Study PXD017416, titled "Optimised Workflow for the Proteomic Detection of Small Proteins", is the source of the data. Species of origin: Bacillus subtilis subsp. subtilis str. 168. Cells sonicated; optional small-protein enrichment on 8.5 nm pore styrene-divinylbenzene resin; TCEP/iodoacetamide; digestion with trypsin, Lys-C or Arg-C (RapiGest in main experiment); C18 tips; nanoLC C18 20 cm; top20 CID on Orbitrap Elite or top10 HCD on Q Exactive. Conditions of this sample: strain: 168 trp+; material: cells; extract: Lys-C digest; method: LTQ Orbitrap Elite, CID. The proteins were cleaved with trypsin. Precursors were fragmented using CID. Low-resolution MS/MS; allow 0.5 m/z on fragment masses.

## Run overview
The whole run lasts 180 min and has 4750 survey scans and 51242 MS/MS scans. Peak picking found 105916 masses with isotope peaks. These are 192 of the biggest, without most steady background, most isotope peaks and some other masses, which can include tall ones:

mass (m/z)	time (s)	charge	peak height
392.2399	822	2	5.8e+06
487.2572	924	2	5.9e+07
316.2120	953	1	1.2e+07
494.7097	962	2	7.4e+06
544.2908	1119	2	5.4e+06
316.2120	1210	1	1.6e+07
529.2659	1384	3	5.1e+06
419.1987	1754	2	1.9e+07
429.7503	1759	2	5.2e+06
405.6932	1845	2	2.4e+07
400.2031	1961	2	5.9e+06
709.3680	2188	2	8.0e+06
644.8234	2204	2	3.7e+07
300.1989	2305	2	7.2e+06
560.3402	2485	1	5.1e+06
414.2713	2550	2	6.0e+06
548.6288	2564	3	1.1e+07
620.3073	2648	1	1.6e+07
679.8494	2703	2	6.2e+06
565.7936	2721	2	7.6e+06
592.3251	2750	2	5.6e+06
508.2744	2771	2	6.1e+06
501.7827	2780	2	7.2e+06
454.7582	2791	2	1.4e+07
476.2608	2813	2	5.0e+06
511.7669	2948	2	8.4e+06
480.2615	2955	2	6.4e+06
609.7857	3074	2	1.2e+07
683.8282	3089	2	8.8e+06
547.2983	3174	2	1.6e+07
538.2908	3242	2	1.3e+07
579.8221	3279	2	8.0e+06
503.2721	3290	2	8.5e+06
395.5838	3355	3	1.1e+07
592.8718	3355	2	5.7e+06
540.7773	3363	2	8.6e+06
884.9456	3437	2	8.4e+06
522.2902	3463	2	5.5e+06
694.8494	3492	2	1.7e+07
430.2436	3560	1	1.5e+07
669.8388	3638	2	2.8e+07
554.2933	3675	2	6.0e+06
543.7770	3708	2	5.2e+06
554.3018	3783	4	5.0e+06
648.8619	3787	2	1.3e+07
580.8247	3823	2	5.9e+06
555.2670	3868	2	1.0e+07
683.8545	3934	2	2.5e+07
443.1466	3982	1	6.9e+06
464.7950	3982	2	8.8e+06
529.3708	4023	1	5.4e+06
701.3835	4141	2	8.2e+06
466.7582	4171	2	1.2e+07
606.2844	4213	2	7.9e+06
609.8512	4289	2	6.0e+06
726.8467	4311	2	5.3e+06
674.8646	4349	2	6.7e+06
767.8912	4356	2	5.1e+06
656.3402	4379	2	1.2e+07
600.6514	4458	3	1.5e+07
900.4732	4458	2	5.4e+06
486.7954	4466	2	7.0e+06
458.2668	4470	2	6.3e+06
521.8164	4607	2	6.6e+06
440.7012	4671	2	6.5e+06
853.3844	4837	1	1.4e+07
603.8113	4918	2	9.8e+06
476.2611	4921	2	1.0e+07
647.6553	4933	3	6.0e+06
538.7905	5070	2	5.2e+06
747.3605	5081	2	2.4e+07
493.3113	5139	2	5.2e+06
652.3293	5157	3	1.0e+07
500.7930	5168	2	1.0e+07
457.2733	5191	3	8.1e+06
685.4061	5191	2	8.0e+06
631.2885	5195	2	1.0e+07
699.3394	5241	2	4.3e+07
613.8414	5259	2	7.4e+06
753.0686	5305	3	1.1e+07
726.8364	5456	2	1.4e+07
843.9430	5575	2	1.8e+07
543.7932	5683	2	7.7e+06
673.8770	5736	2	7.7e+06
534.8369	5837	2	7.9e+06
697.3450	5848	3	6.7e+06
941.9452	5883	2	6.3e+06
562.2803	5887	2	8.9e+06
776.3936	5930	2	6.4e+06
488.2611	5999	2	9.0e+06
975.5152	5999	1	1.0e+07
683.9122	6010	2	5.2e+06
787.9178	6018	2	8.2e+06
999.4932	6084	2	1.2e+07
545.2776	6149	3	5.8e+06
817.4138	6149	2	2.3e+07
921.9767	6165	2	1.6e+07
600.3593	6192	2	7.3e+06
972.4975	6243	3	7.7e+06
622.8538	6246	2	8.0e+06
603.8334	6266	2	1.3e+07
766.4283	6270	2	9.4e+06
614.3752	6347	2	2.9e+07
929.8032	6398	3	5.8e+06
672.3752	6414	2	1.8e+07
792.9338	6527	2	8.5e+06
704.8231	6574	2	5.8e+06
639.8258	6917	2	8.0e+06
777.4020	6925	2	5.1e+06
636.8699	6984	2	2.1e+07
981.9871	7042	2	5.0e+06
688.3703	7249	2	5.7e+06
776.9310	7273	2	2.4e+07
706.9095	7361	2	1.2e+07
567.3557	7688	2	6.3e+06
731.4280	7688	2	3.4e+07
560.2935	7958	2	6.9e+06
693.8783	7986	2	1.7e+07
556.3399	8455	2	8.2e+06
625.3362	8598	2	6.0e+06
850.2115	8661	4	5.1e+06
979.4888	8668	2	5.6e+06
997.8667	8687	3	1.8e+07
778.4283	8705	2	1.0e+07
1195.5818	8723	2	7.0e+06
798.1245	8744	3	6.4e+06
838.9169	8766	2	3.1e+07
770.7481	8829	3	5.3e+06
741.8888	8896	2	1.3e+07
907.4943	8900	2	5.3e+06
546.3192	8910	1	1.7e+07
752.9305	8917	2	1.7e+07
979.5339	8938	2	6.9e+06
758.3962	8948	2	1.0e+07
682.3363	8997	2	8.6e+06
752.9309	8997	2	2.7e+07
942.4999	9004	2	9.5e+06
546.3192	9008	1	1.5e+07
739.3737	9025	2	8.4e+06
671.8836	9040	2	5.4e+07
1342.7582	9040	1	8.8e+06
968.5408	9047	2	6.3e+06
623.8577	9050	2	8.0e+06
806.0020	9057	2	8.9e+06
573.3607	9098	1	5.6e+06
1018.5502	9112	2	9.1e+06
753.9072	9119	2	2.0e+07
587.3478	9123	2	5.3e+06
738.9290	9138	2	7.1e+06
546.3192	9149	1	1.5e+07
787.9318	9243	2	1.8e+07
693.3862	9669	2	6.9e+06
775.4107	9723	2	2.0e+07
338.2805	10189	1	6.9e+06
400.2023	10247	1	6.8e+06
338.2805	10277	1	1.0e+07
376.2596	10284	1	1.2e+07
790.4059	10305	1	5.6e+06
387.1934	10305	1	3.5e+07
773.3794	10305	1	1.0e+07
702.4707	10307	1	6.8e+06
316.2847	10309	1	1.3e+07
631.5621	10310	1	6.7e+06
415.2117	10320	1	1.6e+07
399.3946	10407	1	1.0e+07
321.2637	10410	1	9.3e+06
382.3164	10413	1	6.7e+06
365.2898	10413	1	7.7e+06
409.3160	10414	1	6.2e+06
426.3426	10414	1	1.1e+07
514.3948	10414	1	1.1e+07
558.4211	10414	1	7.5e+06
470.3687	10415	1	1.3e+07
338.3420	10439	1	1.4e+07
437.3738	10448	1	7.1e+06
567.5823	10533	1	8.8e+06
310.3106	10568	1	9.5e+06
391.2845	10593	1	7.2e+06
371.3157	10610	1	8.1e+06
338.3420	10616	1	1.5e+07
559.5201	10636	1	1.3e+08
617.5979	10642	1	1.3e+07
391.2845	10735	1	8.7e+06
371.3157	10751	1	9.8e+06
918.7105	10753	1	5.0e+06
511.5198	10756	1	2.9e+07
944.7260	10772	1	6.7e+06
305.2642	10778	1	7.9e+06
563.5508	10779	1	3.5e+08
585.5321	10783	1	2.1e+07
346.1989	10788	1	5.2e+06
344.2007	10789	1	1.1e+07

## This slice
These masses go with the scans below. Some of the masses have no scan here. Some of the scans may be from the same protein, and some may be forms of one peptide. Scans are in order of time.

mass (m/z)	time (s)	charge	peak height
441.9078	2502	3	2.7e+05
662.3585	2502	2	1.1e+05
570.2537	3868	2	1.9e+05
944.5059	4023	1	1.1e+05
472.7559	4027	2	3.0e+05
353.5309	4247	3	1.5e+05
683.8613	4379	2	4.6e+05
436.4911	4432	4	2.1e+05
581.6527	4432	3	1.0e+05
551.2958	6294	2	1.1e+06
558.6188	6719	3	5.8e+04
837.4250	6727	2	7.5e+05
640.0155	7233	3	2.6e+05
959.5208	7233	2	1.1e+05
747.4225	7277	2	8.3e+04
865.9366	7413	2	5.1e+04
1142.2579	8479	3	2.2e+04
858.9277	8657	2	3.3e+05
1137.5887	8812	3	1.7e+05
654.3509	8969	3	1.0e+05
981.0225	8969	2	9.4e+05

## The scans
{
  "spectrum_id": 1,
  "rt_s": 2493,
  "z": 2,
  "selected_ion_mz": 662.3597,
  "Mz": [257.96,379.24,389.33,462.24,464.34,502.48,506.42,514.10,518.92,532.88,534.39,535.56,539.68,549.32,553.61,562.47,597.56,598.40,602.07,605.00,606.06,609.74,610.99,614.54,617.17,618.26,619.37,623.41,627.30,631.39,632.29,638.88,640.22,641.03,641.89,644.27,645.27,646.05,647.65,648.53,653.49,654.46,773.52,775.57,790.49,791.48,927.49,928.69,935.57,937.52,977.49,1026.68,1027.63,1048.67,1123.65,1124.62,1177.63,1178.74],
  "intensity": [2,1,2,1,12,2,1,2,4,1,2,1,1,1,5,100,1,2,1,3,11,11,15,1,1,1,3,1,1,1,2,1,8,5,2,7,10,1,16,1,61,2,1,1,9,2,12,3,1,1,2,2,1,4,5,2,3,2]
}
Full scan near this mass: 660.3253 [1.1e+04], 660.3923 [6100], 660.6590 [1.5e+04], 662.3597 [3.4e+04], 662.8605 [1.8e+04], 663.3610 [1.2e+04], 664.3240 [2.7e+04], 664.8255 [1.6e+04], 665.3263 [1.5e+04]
Possible sequences:
- LSPVHQC[+57.0215]LLEK	high
From: Carbamoyl phosphate synthase pyrimidine-specific large chain (pyrAB, P25994)
What each peak is:
m/z 502.48: y4
m/z 790.49: y6
m/z 927.49: y7
m/z 464.34: y7++
m/z 1123.65: y9
m/z 562.47: y9++
m/z 606.06: y10++
m/z 1048.67: b9
m/z 1177.63: b10
m/z 645.27: b6-NH3 or y5-NH3
m/z 653.49: precursor-H2O++
m/z 791.48: y6 isotope
m/z 928.69: y7 isotope
m/z 1124.62: y9 isotope
m/z 1178.74: b10 isotope

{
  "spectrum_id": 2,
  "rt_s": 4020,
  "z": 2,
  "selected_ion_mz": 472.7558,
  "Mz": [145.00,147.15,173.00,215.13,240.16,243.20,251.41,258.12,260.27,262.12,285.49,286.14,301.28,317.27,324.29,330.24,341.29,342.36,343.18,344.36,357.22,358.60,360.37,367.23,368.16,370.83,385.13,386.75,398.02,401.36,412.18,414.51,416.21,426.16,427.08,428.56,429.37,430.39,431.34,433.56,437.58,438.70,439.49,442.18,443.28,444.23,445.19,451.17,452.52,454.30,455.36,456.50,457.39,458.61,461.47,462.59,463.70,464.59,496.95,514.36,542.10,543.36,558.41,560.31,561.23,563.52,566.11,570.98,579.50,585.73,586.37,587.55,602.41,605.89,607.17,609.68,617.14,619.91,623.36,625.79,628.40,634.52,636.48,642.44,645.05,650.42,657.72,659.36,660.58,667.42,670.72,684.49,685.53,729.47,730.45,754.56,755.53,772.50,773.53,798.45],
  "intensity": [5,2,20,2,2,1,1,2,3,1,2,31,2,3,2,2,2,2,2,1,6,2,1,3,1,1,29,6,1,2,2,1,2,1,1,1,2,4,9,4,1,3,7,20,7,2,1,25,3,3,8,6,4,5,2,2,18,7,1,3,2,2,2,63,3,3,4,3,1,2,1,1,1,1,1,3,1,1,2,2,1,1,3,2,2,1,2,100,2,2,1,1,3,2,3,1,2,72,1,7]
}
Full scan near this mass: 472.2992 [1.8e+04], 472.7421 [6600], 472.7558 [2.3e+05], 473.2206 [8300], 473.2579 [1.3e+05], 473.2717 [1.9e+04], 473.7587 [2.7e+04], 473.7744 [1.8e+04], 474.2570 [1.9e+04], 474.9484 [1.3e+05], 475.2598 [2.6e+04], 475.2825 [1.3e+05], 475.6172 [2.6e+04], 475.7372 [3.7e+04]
Possible sequences:
- [+43.0058]-EIVENGLK	fairly high
From: Carbamoyl phosphate synthase pyrimidine-specific large chain (pyrAB, P25994)
What each peak is:
m/z 147.15: y1
m/z 260.27: y2
m/z 317.27: y3
m/z 431.34: y4
m/z 560.31: y5
m/z 659.36: y6
m/z 772.50: y7
m/z 173.00: b1
m/z 286.14: b2
m/z 385.13: b3
m/z 514.36: b4
m/z 798.45: b7
m/z 642.44: y6-NH3
m/z 367.23: b3-H2O
m/z 145.00: a1
m/z 258.12: a2
m/z 357.22: a3
m/z 463.70: precursor-H2O++
m/z 561.23: y5 isotope
m/z 773.53: y7 isotope

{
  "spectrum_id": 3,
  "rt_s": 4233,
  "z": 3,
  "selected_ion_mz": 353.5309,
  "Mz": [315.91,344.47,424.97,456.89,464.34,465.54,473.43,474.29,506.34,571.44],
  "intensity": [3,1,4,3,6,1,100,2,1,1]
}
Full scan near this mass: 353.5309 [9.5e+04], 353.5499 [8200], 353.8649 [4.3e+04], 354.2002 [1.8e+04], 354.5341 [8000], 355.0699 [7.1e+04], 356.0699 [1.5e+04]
Possible sequences:
- IPRWPFDK	high
From: Carbamoyl phosphate synthase pyrimidine-specific large chain (pyrAB, P25994)
What each peak is:
m/z 506.34: y4
m/z 424.97: y6++
m/z 473.43: y7++
m/z 315.91: y7+++
m/z 456.89: b7++
m/z 464.34: y7-H2O++

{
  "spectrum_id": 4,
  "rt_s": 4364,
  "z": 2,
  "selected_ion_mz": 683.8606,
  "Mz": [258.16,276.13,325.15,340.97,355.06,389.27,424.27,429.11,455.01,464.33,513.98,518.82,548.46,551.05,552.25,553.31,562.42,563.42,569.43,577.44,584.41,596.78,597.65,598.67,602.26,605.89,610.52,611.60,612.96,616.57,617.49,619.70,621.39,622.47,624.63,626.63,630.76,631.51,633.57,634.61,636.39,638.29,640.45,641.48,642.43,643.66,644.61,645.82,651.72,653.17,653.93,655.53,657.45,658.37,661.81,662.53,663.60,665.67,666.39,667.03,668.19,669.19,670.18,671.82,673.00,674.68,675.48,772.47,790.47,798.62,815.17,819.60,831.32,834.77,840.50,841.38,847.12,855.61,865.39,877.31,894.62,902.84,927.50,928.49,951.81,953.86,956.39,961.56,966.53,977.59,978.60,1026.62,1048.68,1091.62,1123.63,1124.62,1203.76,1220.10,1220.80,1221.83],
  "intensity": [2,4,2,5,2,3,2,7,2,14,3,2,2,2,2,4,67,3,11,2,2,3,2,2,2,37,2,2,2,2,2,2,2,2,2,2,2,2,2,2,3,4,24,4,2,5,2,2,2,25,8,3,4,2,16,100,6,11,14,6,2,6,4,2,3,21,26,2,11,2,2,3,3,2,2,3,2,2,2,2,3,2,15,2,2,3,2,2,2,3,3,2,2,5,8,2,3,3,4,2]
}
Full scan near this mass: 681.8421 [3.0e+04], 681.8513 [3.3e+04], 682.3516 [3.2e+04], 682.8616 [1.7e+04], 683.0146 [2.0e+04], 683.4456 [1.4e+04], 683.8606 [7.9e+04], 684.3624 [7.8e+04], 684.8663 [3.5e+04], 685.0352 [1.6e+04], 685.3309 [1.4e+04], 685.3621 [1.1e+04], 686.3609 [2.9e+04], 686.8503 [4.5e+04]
Relative to scan 1, this peptide measures about 43.00 Da heavier. Shared peaks include scan 1's y6, y7, y7++, y9, y9++ and y10++. Shifted by that mass: that scan's b9 to 1091.62.
Possible sequences:
- [+43.0058]-LSPVHQC[+57.0215]LLEK	fairly high
From: Carbamoyl phosphate synthase pyrimidine-specific large chain (pyrAB, P25994)
What each peak is:
m/z 276.13: y2
m/z 389.27: y3
m/z 662.53: y5
m/z 790.47: y6
m/z 927.50: y7
m/z 464.33: y7++
m/z 1026.62: y8
m/z 1123.63: y9
m/z 562.42: y9++
m/z 605.89: y10++
m/z 577.44: b5
m/z 1091.62: b9
m/z 258.16: y2-H2O
m/z 772.47: y6-H2O
m/z 961.56: b8-NH3
m/z 674.68: precursor-H2O++
m/z 663.60: y5 isotope
m/z 928.49: y7 isotope
m/z 1124.62: y9 isotope

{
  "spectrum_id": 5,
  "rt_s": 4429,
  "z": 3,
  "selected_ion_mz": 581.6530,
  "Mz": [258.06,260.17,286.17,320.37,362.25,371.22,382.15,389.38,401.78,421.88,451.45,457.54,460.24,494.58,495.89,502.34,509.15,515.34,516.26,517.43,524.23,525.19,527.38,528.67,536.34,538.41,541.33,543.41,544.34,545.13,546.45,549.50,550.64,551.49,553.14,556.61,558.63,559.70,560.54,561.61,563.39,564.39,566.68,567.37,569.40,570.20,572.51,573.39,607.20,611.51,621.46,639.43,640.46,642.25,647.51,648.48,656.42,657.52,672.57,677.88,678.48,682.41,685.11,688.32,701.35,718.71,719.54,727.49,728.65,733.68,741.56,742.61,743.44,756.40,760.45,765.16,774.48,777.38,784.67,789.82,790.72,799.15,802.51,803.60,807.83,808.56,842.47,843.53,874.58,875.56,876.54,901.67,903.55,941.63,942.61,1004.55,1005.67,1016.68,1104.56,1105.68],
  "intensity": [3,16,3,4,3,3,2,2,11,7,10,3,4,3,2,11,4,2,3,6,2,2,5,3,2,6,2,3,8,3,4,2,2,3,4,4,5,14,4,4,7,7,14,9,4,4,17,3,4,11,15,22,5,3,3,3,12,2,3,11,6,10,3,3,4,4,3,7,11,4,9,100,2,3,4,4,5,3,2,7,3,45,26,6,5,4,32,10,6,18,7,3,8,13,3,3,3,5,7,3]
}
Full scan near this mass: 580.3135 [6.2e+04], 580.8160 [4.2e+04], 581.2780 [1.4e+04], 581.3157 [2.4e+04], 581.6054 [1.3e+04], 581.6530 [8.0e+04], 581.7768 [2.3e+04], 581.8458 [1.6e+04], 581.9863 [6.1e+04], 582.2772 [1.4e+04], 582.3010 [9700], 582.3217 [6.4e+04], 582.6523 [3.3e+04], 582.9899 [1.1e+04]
Possible sequences:
- AVRSLEADVYHLELK	high
From: Carbamoyl phosphate synthase pyrimidine-specific large chain (pyrAB, P25994)
What each peak is:
m/z 260.17: y2
m/z 389.38: y3
m/z 502.34: y4
m/z 639.43: y5
m/z 802.51: y6
m/z 401.78: y6++
m/z 451.45: y7++
m/z 1016.68: y8
m/z 527.38: b5
m/z 656.42: b6
m/z 727.49: b7
m/z 842.47: b8
m/z 941.63: b9
m/z 1104.56: b10
m/z 677.88: b12++
m/z 742.61: b13++
m/z 799.15: b14++
m/z 371.22: y3-H2O
m/z 621.46: b11++ or y5-H2O
m/z 640.46: y5 isotope
m/z 657.52: b6 isotope
m/z 803.60: y6 isotope
m/z 843.53: b8 isotope
m/z 942.61: b9 isotope
m/z 1105.68: b10 isotope

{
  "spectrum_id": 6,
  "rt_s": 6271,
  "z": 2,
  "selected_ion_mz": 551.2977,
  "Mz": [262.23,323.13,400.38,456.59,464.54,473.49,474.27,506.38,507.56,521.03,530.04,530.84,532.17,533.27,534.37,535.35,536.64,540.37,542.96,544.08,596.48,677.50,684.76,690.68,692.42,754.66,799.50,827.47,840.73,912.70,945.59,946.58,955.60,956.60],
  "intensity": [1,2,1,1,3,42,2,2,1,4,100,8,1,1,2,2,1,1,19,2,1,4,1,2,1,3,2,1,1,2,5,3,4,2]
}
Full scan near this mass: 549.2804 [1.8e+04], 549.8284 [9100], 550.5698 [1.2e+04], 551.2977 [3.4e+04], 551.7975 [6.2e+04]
Possible sequences:
- [+43.0058]-IPRWPFDK	fairly high
From: Carbamoyl phosphate synthase pyrimidine-specific large chain (pyrAB, P25994)
What each peak is:
m/z 262.23: y2
m/z 945.59: y7
m/z 473.49: y7++
m/z 596.48: b4
m/z 955.60: b7
m/z 464.54: y7-H2O++
m/z 946.58: y7 isotope
m/z 956.60: b7 isotope

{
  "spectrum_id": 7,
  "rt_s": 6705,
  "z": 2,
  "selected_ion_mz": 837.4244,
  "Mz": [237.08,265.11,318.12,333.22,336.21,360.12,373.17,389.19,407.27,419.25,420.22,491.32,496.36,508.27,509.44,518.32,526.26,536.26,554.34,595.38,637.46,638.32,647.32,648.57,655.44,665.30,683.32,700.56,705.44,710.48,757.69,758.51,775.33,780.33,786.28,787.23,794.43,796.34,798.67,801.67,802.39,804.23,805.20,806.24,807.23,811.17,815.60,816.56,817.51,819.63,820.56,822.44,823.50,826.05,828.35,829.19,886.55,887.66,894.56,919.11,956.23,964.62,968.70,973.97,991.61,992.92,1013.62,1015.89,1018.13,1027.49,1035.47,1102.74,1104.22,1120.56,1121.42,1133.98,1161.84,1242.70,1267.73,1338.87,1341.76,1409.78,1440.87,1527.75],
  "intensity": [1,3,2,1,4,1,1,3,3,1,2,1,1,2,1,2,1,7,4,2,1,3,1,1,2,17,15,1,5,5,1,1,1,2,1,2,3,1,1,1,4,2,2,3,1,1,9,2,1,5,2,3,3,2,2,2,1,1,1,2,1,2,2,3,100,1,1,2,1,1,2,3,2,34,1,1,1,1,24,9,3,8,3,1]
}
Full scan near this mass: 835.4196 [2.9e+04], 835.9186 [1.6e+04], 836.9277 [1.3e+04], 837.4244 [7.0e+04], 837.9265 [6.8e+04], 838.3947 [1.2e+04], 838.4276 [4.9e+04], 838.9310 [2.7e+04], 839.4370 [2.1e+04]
Possible sequences:
- TYAAFEPALDYVVSK	high
From: Carbamoyl phosphate synthase pyrimidine-specific large chain (pyrAB, P25994)
What each peak is:
m/z 595.38: y5
m/z 710.48: y6
m/z 991.61: y9
m/z 1120.56: y10
m/z 1267.73: y11
m/z 1338.87: y12
m/z 1409.78: y13
m/z 705.44: y13++
m/z 787.23: y14++
m/z 265.11: b2
m/z 336.21: b3
m/z 407.27: b4
m/z 554.34: b5
m/z 683.32: b6
m/z 964.62: b9
m/z 1341.76: b12
m/z 1440.87: b13
m/z 1102.74: y10-H2O
m/z 318.12: b3-H2O
m/z 389.19: b4-H2O
m/z 536.26: b5-H2O
m/z 665.30: b6-H2O
m/z 655.44: a6
m/z 1121.42: y10 isotope

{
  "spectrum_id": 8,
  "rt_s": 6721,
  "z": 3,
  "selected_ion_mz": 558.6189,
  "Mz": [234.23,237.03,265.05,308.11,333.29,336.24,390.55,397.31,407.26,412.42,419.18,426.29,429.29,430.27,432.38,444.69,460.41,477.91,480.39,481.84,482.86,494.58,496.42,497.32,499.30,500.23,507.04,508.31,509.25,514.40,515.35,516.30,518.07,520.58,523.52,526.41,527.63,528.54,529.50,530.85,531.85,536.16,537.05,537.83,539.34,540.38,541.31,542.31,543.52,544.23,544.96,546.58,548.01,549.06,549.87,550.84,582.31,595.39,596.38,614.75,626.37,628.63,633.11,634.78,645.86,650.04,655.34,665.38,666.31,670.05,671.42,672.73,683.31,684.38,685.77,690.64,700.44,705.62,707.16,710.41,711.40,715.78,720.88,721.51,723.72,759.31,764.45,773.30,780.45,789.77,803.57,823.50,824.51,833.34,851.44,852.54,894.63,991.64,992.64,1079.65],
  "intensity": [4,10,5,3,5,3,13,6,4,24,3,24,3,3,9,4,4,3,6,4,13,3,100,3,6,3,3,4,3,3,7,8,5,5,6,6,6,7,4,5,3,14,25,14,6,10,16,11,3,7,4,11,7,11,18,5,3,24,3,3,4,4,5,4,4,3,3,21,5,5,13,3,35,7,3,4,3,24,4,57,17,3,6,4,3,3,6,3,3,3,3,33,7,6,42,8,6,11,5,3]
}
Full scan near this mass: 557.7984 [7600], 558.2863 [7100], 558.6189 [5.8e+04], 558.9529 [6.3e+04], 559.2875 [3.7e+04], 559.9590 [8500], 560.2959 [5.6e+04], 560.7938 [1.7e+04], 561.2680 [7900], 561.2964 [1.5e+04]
The same neutral mass as scan 7, in a different charge state and at about the same time. Recurring here: scan 7's b2, b3, b4, b6, y5, y6, y9 and y13++.
Possible sequences:
- TYAAFEPALDYVVSK	high
From: Carbamoyl phosphate synthase pyrimidine-specific large chain (pyrAB, P25994)
What each peak is:
m/z 234.23: y2
m/z 333.29: y3
m/z 432.38: y4
m/z 595.39: y5
m/z 710.41: y6
m/z 823.50: y7
m/z 412.42: y7++
m/z 894.63: y8
m/z 991.64: y9
m/z 496.42: y9++
m/z 705.62: y13++
m/z 265.05: b2
m/z 336.24: b3
m/z 407.26: b4
m/z 683.31: b6
m/z 780.45: b7
m/z 390.55: b7++
m/z 851.44: b8
m/z 426.29: b8++
m/z 482.86: b9++
m/z 540.38: b10++
m/z 671.42: b12++
m/z 665.38: b6-H2O
m/z 596.38: y5 isotope
m/z 666.31: b6-H2O isotope
m/z 684.38: b6 isotope
m/z 711.40: y6 isotope
m/z 824.51: y7 isotope
m/z 852.54: b8 isotope
m/z 992.64: y9 isotope

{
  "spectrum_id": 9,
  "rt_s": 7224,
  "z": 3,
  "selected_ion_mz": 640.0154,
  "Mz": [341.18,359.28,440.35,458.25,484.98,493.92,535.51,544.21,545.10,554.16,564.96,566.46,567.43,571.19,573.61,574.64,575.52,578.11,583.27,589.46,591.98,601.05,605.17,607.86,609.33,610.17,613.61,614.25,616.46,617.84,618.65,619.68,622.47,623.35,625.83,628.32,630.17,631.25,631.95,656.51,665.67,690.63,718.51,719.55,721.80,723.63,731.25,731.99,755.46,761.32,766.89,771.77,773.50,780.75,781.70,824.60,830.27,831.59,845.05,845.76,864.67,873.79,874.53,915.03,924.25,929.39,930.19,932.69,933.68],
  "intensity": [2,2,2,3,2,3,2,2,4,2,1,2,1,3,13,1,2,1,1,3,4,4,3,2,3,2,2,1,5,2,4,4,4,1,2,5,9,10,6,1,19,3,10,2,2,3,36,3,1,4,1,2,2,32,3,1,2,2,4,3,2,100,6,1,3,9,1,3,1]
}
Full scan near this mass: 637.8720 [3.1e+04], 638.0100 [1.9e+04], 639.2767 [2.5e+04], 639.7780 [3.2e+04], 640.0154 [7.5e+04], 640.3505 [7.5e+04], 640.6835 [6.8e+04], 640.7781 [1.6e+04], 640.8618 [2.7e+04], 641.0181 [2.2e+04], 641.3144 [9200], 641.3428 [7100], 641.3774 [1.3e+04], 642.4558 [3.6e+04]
Possible sequences:
- ATGEVMAIGRTLEESLLK	high
From: Carbamoyl phosphate synthase pyrimidine-specific large chain (pyrAB, P25994)
What each peak is:
m/z 718.51: y6
m/z 831.59: y7
m/z 932.69: y8
m/z 573.61: y10++
m/z 630.17: y11++
m/z 731.25: y13++
m/z 780.75: y14++
m/z 845.05: y15++
m/z 873.79: y16++
m/z 924.25: y17++
m/z 359.28: b4
m/z 458.25: b5
m/z 493.92: b10++
m/z 601.05: b12++
m/z 665.67: y12++ or b13++
m/z 719.55: y6 isotope
m/z 933.68: y8 isotope

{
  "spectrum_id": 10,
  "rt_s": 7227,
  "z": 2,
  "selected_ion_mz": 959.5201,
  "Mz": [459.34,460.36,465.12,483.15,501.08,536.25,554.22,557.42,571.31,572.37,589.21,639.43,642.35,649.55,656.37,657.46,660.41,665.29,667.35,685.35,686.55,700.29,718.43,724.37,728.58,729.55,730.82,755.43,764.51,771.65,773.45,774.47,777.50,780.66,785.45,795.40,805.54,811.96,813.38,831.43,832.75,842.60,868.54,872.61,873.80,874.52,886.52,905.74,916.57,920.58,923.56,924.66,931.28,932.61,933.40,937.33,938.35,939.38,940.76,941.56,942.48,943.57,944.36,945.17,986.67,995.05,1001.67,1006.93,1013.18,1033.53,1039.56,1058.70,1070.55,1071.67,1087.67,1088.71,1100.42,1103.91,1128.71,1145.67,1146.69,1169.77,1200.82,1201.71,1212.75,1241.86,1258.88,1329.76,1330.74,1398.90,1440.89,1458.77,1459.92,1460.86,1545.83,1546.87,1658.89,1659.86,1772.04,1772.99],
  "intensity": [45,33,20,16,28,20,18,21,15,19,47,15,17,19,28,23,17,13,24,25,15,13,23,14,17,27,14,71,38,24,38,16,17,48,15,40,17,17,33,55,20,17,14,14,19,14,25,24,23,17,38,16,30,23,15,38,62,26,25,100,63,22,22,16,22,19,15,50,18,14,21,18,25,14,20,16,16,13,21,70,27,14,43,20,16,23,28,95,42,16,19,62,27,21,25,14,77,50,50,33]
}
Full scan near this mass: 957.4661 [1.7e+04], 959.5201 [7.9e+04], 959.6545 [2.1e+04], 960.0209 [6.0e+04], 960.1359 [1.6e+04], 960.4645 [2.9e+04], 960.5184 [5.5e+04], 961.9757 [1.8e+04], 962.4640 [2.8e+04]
The same neutral mass as scan 9, at another charge and at about the same time. Recurring here: scan 9's y6, y7, y8 and y14++.
Possible sequences:
- ATGEVMAIGRTLEESLLK	high
From: Carbamoyl phosphate synthase pyrimidine-specific large chain (pyrAB, P25994)
What each peak is:
m/z 460.36: y4
m/z 718.43: y6
m/z 831.43: y7
m/z 932.61: y8
m/z 1088.71: y9
m/z 1145.67: y10
m/z 1258.88: y11
m/z 1460.86: y13
m/z 780.66: y14++
m/z 589.21: b6
m/z 660.41: b7
m/z 773.45: b8
m/z 986.67: b10
m/z 1087.67: b11
m/z 1200.82: b12
m/z 1458.77: b14
m/z 1545.83: b15
m/z 1658.89: b16
m/z 1772.04: b17
m/z 572.37: y5-NH3
m/z 1128.71: y10-NH3
m/z 571.31: b6-H2O
m/z 642.35: b7-H2O
m/z 755.43: b8-H2O
m/z 1070.55: b11-NH3
m/z 1329.76: y12 or b13
m/z 774.47: b8 isotope
m/z 1146.69: y10 isotope
m/z 1201.71: b12 isotope
m/z 1459.92: b14 isotope
m/z 1546.87: b15 isotope
m/z 1659.86: b16 isotope
m/z 1772.99: b17 isotope

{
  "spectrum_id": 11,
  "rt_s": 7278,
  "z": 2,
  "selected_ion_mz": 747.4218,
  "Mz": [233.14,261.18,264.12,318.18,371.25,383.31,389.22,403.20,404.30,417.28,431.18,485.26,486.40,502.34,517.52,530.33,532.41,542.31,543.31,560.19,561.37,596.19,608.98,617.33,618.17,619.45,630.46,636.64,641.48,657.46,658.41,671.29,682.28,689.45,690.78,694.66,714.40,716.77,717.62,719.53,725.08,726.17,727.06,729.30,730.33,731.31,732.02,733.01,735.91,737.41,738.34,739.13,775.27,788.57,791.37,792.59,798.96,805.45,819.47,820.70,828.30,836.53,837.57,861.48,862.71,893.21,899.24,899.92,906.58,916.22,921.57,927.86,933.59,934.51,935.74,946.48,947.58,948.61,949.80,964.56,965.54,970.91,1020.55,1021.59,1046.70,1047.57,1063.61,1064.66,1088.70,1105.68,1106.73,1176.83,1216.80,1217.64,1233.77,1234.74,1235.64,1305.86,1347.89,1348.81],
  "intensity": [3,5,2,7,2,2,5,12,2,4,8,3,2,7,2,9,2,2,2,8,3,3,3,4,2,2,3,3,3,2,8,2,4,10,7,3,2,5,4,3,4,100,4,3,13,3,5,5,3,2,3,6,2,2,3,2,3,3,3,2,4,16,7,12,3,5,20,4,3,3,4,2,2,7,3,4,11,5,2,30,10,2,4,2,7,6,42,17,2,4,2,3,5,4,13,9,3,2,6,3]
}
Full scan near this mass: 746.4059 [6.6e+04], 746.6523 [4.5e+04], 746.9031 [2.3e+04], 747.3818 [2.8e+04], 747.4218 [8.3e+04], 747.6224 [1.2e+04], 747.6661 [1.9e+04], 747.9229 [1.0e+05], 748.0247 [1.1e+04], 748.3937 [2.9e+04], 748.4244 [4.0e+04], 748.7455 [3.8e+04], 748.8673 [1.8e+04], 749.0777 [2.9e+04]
Possible sequences:
- LFGIVQFEK[+43.0058]ELK	fairly high
From: Carbamoyl phosphate synthase pyrimidine-specific large chain (pyrAB, P25994)
What each peak is:
m/z 389.22: y3
m/z 689.45: y5
m/z 836.53: y6
m/z 964.56: y7
m/z 1063.61: y8
m/z 1233.77: y10
m/z 261.18: b2
m/z 318.18: b3
m/z 431.18: b4
m/z 530.33: b5
m/z 658.41: b6
m/z 805.45: b7
m/z 934.51: b8
m/z 1105.68: b9
m/z 1347.89: b11
m/z 371.25: y3-H2O
m/z 542.31: y4-H2O
m/z 819.47: y6-NH3
m/z 946.48: y7-H2O
m/z 947.58: y7-NH3
m/z 641.48: b6-NH3
m/z 233.14: a2
m/z 403.20: a4
m/z 502.34: a5
m/z 630.46: a6
m/z 837.57: y6 isotope
m/z 948.61: y7-NH3 isotope
m/z 965.54: y7 isotope
m/z 1064.66: y8 isotope
m/z 1106.73: b9 isotope
m/z 1348.81: b11 isotope

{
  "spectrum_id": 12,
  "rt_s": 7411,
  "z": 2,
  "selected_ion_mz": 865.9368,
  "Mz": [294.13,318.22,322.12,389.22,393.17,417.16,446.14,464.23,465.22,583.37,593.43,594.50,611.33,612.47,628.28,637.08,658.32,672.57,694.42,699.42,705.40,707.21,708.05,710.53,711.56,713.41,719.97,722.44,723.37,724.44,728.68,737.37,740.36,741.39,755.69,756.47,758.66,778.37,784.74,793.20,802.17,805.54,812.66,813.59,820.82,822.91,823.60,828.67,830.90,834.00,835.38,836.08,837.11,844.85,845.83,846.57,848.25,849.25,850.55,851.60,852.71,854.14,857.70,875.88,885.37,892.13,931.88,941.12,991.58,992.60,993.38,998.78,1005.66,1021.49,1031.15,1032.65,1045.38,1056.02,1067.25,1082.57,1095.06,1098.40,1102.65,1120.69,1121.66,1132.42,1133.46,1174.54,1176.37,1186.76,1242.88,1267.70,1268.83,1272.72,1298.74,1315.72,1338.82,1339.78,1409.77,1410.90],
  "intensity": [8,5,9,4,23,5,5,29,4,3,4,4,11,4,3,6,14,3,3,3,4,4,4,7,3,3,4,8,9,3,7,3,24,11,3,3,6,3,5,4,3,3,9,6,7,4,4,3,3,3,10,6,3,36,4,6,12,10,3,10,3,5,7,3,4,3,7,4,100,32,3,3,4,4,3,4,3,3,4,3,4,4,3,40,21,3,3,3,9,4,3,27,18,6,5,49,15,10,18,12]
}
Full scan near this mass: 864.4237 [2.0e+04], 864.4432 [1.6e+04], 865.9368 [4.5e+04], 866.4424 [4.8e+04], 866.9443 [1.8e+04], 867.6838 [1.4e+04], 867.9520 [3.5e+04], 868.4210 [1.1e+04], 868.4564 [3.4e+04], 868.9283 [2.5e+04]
Against scan 8, the neutral mass is about 57.02 Da heavier. Shared peaks include that scan's y6 and y9. Moved by the same mass: scan 8's b2 to 322.12, b3 to 393.17, b4 to 464.23, b6 to 740.36.
Possible sequences:
- [+57.0215]-TYAAFEPALDYVVSK	low
From: Carbamoyl phosphate synthase pyrimidine-specific large chain (pyrAB, P25994), if the peptide is right
What each peak is:
m/z 710.53: y6
m/z 991.58: y9
m/z 1120.69: y10
m/z 1267.70: y11
m/z 1338.82: y12
m/z 1409.77: y13
m/z 322.12: b2
m/z 393.17: b3
m/z 464.23: b4
m/z 611.33: b5
m/z 740.36: b6
m/z 1021.49: b9
m/z 805.54: y7-H2O
m/z 1102.65: y10-H2O
m/z 446.14: b4-H2O
m/z 722.44: b6-H2O
m/z 723.37: b6-NH3
m/z 294.13: a2
m/z 583.37: a5
m/z 465.22: b4 isotope
m/z 612.47: b5 isotope
m/z 711.56: y6 isotope
m/z 724.44: b6-NH3 isotope
m/z 741.39: b6 isotope
m/z 992.60: y9 isotope
m/z 1121.66: y10 isotope
m/z 1268.83: y11 isotope
m/z 1339.78: y12 isotope
m/z 1410.90: y13 isotope

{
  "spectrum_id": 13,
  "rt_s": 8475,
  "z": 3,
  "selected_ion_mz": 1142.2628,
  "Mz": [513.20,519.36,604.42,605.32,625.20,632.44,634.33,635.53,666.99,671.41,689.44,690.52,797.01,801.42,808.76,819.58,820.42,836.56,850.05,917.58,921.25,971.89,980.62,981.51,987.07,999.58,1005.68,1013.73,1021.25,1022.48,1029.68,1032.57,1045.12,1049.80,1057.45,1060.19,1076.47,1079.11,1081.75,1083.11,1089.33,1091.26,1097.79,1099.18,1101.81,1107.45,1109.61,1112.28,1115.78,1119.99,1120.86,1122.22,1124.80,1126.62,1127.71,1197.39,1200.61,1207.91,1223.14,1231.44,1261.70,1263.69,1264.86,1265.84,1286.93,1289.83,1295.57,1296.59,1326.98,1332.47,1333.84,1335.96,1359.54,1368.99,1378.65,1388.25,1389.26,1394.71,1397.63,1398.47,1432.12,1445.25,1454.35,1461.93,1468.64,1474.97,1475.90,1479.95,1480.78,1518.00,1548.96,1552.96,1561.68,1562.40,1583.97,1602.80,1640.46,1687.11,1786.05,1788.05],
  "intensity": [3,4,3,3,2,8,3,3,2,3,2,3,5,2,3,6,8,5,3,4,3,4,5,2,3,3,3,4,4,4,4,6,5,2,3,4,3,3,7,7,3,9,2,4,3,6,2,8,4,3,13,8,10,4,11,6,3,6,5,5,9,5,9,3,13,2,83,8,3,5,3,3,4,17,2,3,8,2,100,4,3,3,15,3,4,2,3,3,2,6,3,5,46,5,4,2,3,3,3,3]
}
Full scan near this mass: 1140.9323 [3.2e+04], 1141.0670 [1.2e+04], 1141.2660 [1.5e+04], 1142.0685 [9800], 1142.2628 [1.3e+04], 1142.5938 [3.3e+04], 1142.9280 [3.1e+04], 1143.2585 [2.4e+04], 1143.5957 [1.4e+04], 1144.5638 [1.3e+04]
Possible sequences:
- [+57.0215]-FVSQIGFPVIVRPAYTLGGTGGGIC[+57.0215]SNETELK	very low
From: Carbamoyl phosphate synthase pyrimidine-specific large chain (pyrAB, P25994), if the peptide is right
What each peak is:
m/z 820.42: y7
m/z 980.62: y8
m/z 1264.86: y12
m/z 797.01: y16++
m/z 1091.26: y21++
m/z 1197.39: y23++
m/z 1295.57: y25++
m/z 1368.99: y26++
m/z 1397.63: y27++
m/z 1518.00: y29++
m/z 1561.68: y30++
m/z 519.36: b4
m/z 632.44: b5
m/z 689.44: b6
m/z 836.56: b7
m/z 1032.57: b9
m/z 671.41: b6-H2O
m/z 1127.71: b10-H2O
m/z 981.51: y8 isotope
m/z 1265.84: y12 isotope

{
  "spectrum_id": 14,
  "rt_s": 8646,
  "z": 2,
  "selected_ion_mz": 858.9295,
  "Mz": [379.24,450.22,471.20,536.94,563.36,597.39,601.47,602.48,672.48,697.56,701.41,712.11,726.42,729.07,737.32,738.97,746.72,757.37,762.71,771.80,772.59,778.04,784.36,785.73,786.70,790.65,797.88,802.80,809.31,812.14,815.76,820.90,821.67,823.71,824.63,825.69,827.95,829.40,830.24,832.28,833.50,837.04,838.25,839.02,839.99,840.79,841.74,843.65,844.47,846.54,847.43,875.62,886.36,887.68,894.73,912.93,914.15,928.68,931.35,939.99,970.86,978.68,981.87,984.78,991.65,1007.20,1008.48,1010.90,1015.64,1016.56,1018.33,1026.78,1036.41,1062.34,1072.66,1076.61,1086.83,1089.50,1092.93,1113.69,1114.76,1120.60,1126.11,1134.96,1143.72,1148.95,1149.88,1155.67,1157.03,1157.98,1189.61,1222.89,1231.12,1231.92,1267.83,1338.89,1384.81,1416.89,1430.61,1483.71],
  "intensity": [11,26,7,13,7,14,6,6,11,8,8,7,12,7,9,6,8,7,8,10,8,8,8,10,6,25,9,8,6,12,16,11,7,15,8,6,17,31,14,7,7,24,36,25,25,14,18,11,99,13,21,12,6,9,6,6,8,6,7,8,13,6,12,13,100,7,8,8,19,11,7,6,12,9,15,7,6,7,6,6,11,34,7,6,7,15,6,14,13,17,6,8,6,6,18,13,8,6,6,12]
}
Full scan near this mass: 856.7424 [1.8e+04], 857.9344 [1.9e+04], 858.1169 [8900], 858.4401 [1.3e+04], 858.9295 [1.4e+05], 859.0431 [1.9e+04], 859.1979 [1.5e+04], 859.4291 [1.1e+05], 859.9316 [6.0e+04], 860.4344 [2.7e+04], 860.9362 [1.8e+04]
Compared with scan 8, the neutral mass is about 43.01 Da heavier. Recurring here: that scan's y7 and y9. Shifted by that mass: scan 8's b3 to 379.24, b4 to 450.22, b6 to 726.42.
Possible sequences:
- [+43.0058]-TYAAFEPALDYVVSK	fairly high
From: Carbamoyl phosphate synthase pyrimidine-specific large chain (pyrAB, P25994)
What each peak is:
m/z 823.71: y7
m/z 991.65: y9
m/z 1120.60: y10
m/z 1267.83: y11
m/z 1338.89: y12
m/z 379.24: b3
m/z 450.22: b4
m/z 597.39: b5
m/z 726.42: b6
m/z 1384.81: b12
m/z 1483.71: b13
m/z 824.63: y7 isotope

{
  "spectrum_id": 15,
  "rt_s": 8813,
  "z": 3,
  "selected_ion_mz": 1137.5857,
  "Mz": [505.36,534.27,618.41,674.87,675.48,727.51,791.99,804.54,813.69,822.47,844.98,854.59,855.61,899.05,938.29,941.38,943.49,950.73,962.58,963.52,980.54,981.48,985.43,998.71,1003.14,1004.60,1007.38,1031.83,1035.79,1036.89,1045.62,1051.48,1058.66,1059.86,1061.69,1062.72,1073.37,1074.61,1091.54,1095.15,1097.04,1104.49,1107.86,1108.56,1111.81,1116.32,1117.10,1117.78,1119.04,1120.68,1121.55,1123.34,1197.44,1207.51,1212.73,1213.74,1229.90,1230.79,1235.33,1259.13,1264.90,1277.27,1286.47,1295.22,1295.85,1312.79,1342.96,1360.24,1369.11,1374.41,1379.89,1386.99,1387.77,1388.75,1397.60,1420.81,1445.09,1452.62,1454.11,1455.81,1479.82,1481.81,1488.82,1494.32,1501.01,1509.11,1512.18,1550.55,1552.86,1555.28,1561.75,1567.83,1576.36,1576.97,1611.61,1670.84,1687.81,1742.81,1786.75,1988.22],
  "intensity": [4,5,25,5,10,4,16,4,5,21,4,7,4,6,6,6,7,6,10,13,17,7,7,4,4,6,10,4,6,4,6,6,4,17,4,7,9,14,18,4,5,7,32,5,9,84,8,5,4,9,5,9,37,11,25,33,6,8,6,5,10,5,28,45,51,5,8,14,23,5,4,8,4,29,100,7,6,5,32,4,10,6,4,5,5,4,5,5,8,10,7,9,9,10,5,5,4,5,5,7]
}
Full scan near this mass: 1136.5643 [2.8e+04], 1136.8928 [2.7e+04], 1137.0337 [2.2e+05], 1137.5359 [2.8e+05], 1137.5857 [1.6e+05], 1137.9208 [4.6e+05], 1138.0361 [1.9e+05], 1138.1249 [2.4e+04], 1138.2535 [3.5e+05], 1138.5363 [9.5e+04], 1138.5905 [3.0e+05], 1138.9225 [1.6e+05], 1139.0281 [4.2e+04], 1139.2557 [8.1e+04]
Possible sequences:
- [+43.0058]-FVSQIGFPVIVRPAYTLGGTGGGIC[+57.0215]SNETELK	fairly high
From: Carbamoyl phosphate synthase pyrimidine-specific large chain (pyrAB, P25994)
What each peak is:
m/z 980.54: y8
m/z 1479.82: y15
m/z 1197.44: y23++
m/z 1295.22: y25++
m/z 1369.11: y26++
m/z 1397.60: y27++
m/z 1454.11: y28++
m/z 505.36: b4
m/z 618.41: b5
m/z 675.48: b6
m/z 822.47: b7
m/z 1230.79: b11
m/z 1386.99: b12
m/z 1576.36: b30++
m/z 962.58: y8-H2O
m/z 963.52: y8-NH3
m/z 1286.47: y25-H2O++
m/z 804.54: b7-H2O
m/z 1212.73: b11-H2O
m/z 1213.74: b11-NH3
m/z 1207.51: y11 or b24-H2O++
m/z 981.48: y8 isotope

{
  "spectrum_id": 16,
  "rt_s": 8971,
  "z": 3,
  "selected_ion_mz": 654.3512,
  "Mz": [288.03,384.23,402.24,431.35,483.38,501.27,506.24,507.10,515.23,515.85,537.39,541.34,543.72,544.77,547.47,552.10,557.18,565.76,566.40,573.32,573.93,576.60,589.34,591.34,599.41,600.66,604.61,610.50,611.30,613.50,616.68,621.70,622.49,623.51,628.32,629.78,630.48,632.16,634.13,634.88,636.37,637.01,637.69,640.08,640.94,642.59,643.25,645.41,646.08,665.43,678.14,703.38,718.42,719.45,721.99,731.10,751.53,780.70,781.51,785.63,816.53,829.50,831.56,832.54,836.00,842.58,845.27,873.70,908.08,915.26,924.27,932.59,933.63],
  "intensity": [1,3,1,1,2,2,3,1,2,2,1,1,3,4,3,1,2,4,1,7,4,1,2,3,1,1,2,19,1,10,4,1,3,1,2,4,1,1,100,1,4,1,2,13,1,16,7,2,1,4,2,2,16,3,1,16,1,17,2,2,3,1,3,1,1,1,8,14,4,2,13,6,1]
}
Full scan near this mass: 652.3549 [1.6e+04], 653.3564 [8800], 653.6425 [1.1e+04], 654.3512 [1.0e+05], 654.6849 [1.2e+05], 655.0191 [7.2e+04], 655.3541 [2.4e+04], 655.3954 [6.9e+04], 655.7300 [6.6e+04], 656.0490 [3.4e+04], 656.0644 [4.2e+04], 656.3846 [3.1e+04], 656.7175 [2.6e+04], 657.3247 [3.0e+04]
Compared with scan 10, the neutral mass is about 43.01 Da heavier. The peaks in common include that scan's y6, y7, y8 and y14++. Shifted by that mass: that scan's b7 to 703.38, b8 to 816.53.
Possible sequences:
- [+43.0058]-ATGEVMAIGRTLEESLLK	fairly high
From: Carbamoyl phosphate synthase pyrimidine-specific large chain (pyrAB, P25994)
What each peak is:
m/z 589.34: y5
m/z 718.42: y6
m/z 831.56: y7
m/z 932.59: y8
m/z 544.77: y9++
m/z 573.32: y10++
m/z 665.43: y12++
m/z 731.10: y13++
m/z 780.70: y14++
m/z 873.70: y16++
m/z 924.27: y17++
m/z 703.38: b7
m/z 816.53: b8
m/z 622.49: b12++
m/z 908.08: b17++
m/z 610.50: y17-H2O+++
m/z 384.23: b4-H2O
m/z 613.50: b12-H2O++
m/z 719.45: y6 isotope
m/z 832.54: y7 isotope
m/z 933.63: y8 isotope

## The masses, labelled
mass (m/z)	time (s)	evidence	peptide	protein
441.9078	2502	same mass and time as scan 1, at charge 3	LSPVHQC[+57.0215]LLEK	pyrAB
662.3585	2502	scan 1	LSPVHQC[+57.0215]LLEK	pyrAB
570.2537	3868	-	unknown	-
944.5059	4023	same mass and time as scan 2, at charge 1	[+43.0058]-EIVENGLK	pyrAB
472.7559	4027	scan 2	[+43.0058]-EIVENGLK	pyrAB
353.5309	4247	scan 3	IPRWPFDK	pyrAB
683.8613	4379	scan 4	[+43.0058]-LSPVHQC[+57.0215]LLEK	pyrAB
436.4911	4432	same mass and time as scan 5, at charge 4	AVRSLEADVYHLELK	pyrAB
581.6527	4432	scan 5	AVRSLEADVYHLELK	pyrAB
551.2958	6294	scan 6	[+43.0058]-IPRWPFDK	pyrAB
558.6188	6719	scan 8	TYAAFEPALDYVVSK	pyrAB
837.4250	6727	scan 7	TYAAFEPALDYVVSK	pyrAB
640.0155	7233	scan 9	ATGEVMAIGRTLEESLLK	pyrAB
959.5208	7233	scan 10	ATGEVMAIGRTLEESLLK	pyrAB
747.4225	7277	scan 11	LFGIVQFEK[+43.0058]ELK	pyrAB
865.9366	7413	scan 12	[+57.0215]-TYAAFEPALDYVVSK (uncertain)	pyrAB, if the peptide is right
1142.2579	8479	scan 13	[+57.0215]-FVSQIGFPVIVRPAYTLGGTGGGIC[+57.0215]SNETELK (only a guess)	pyrAB, if the peptide is right
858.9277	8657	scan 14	[+43.0058]-TYAAFEPALDYVVSK	pyrAB
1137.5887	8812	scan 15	[+43.0058]-FVSQIGFPVIVRPAYTLGGTGGGIC[+57.0215]SNETELK	pyrAB
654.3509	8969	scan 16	[+43.0058]-ATGEVMAIGRTLEESLLK	pyrAB
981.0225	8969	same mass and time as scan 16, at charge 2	[+43.0058]-ATGEVMAIGRTLEESLLK	pyrAB

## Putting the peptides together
- Scans 1, 2, 3, 4, 5, 6, 7, 8, 9, 10, 11, 14, 15 and 16: 8 peptides of Carbamoyl phosphate synthase pyrimidine-specific large chain (pyrAB, P25994). These scans cover residues 158-208, 342-364, 378-410 and 462-473 of its 1071 residues. Scans 12 and 13 may belong here too.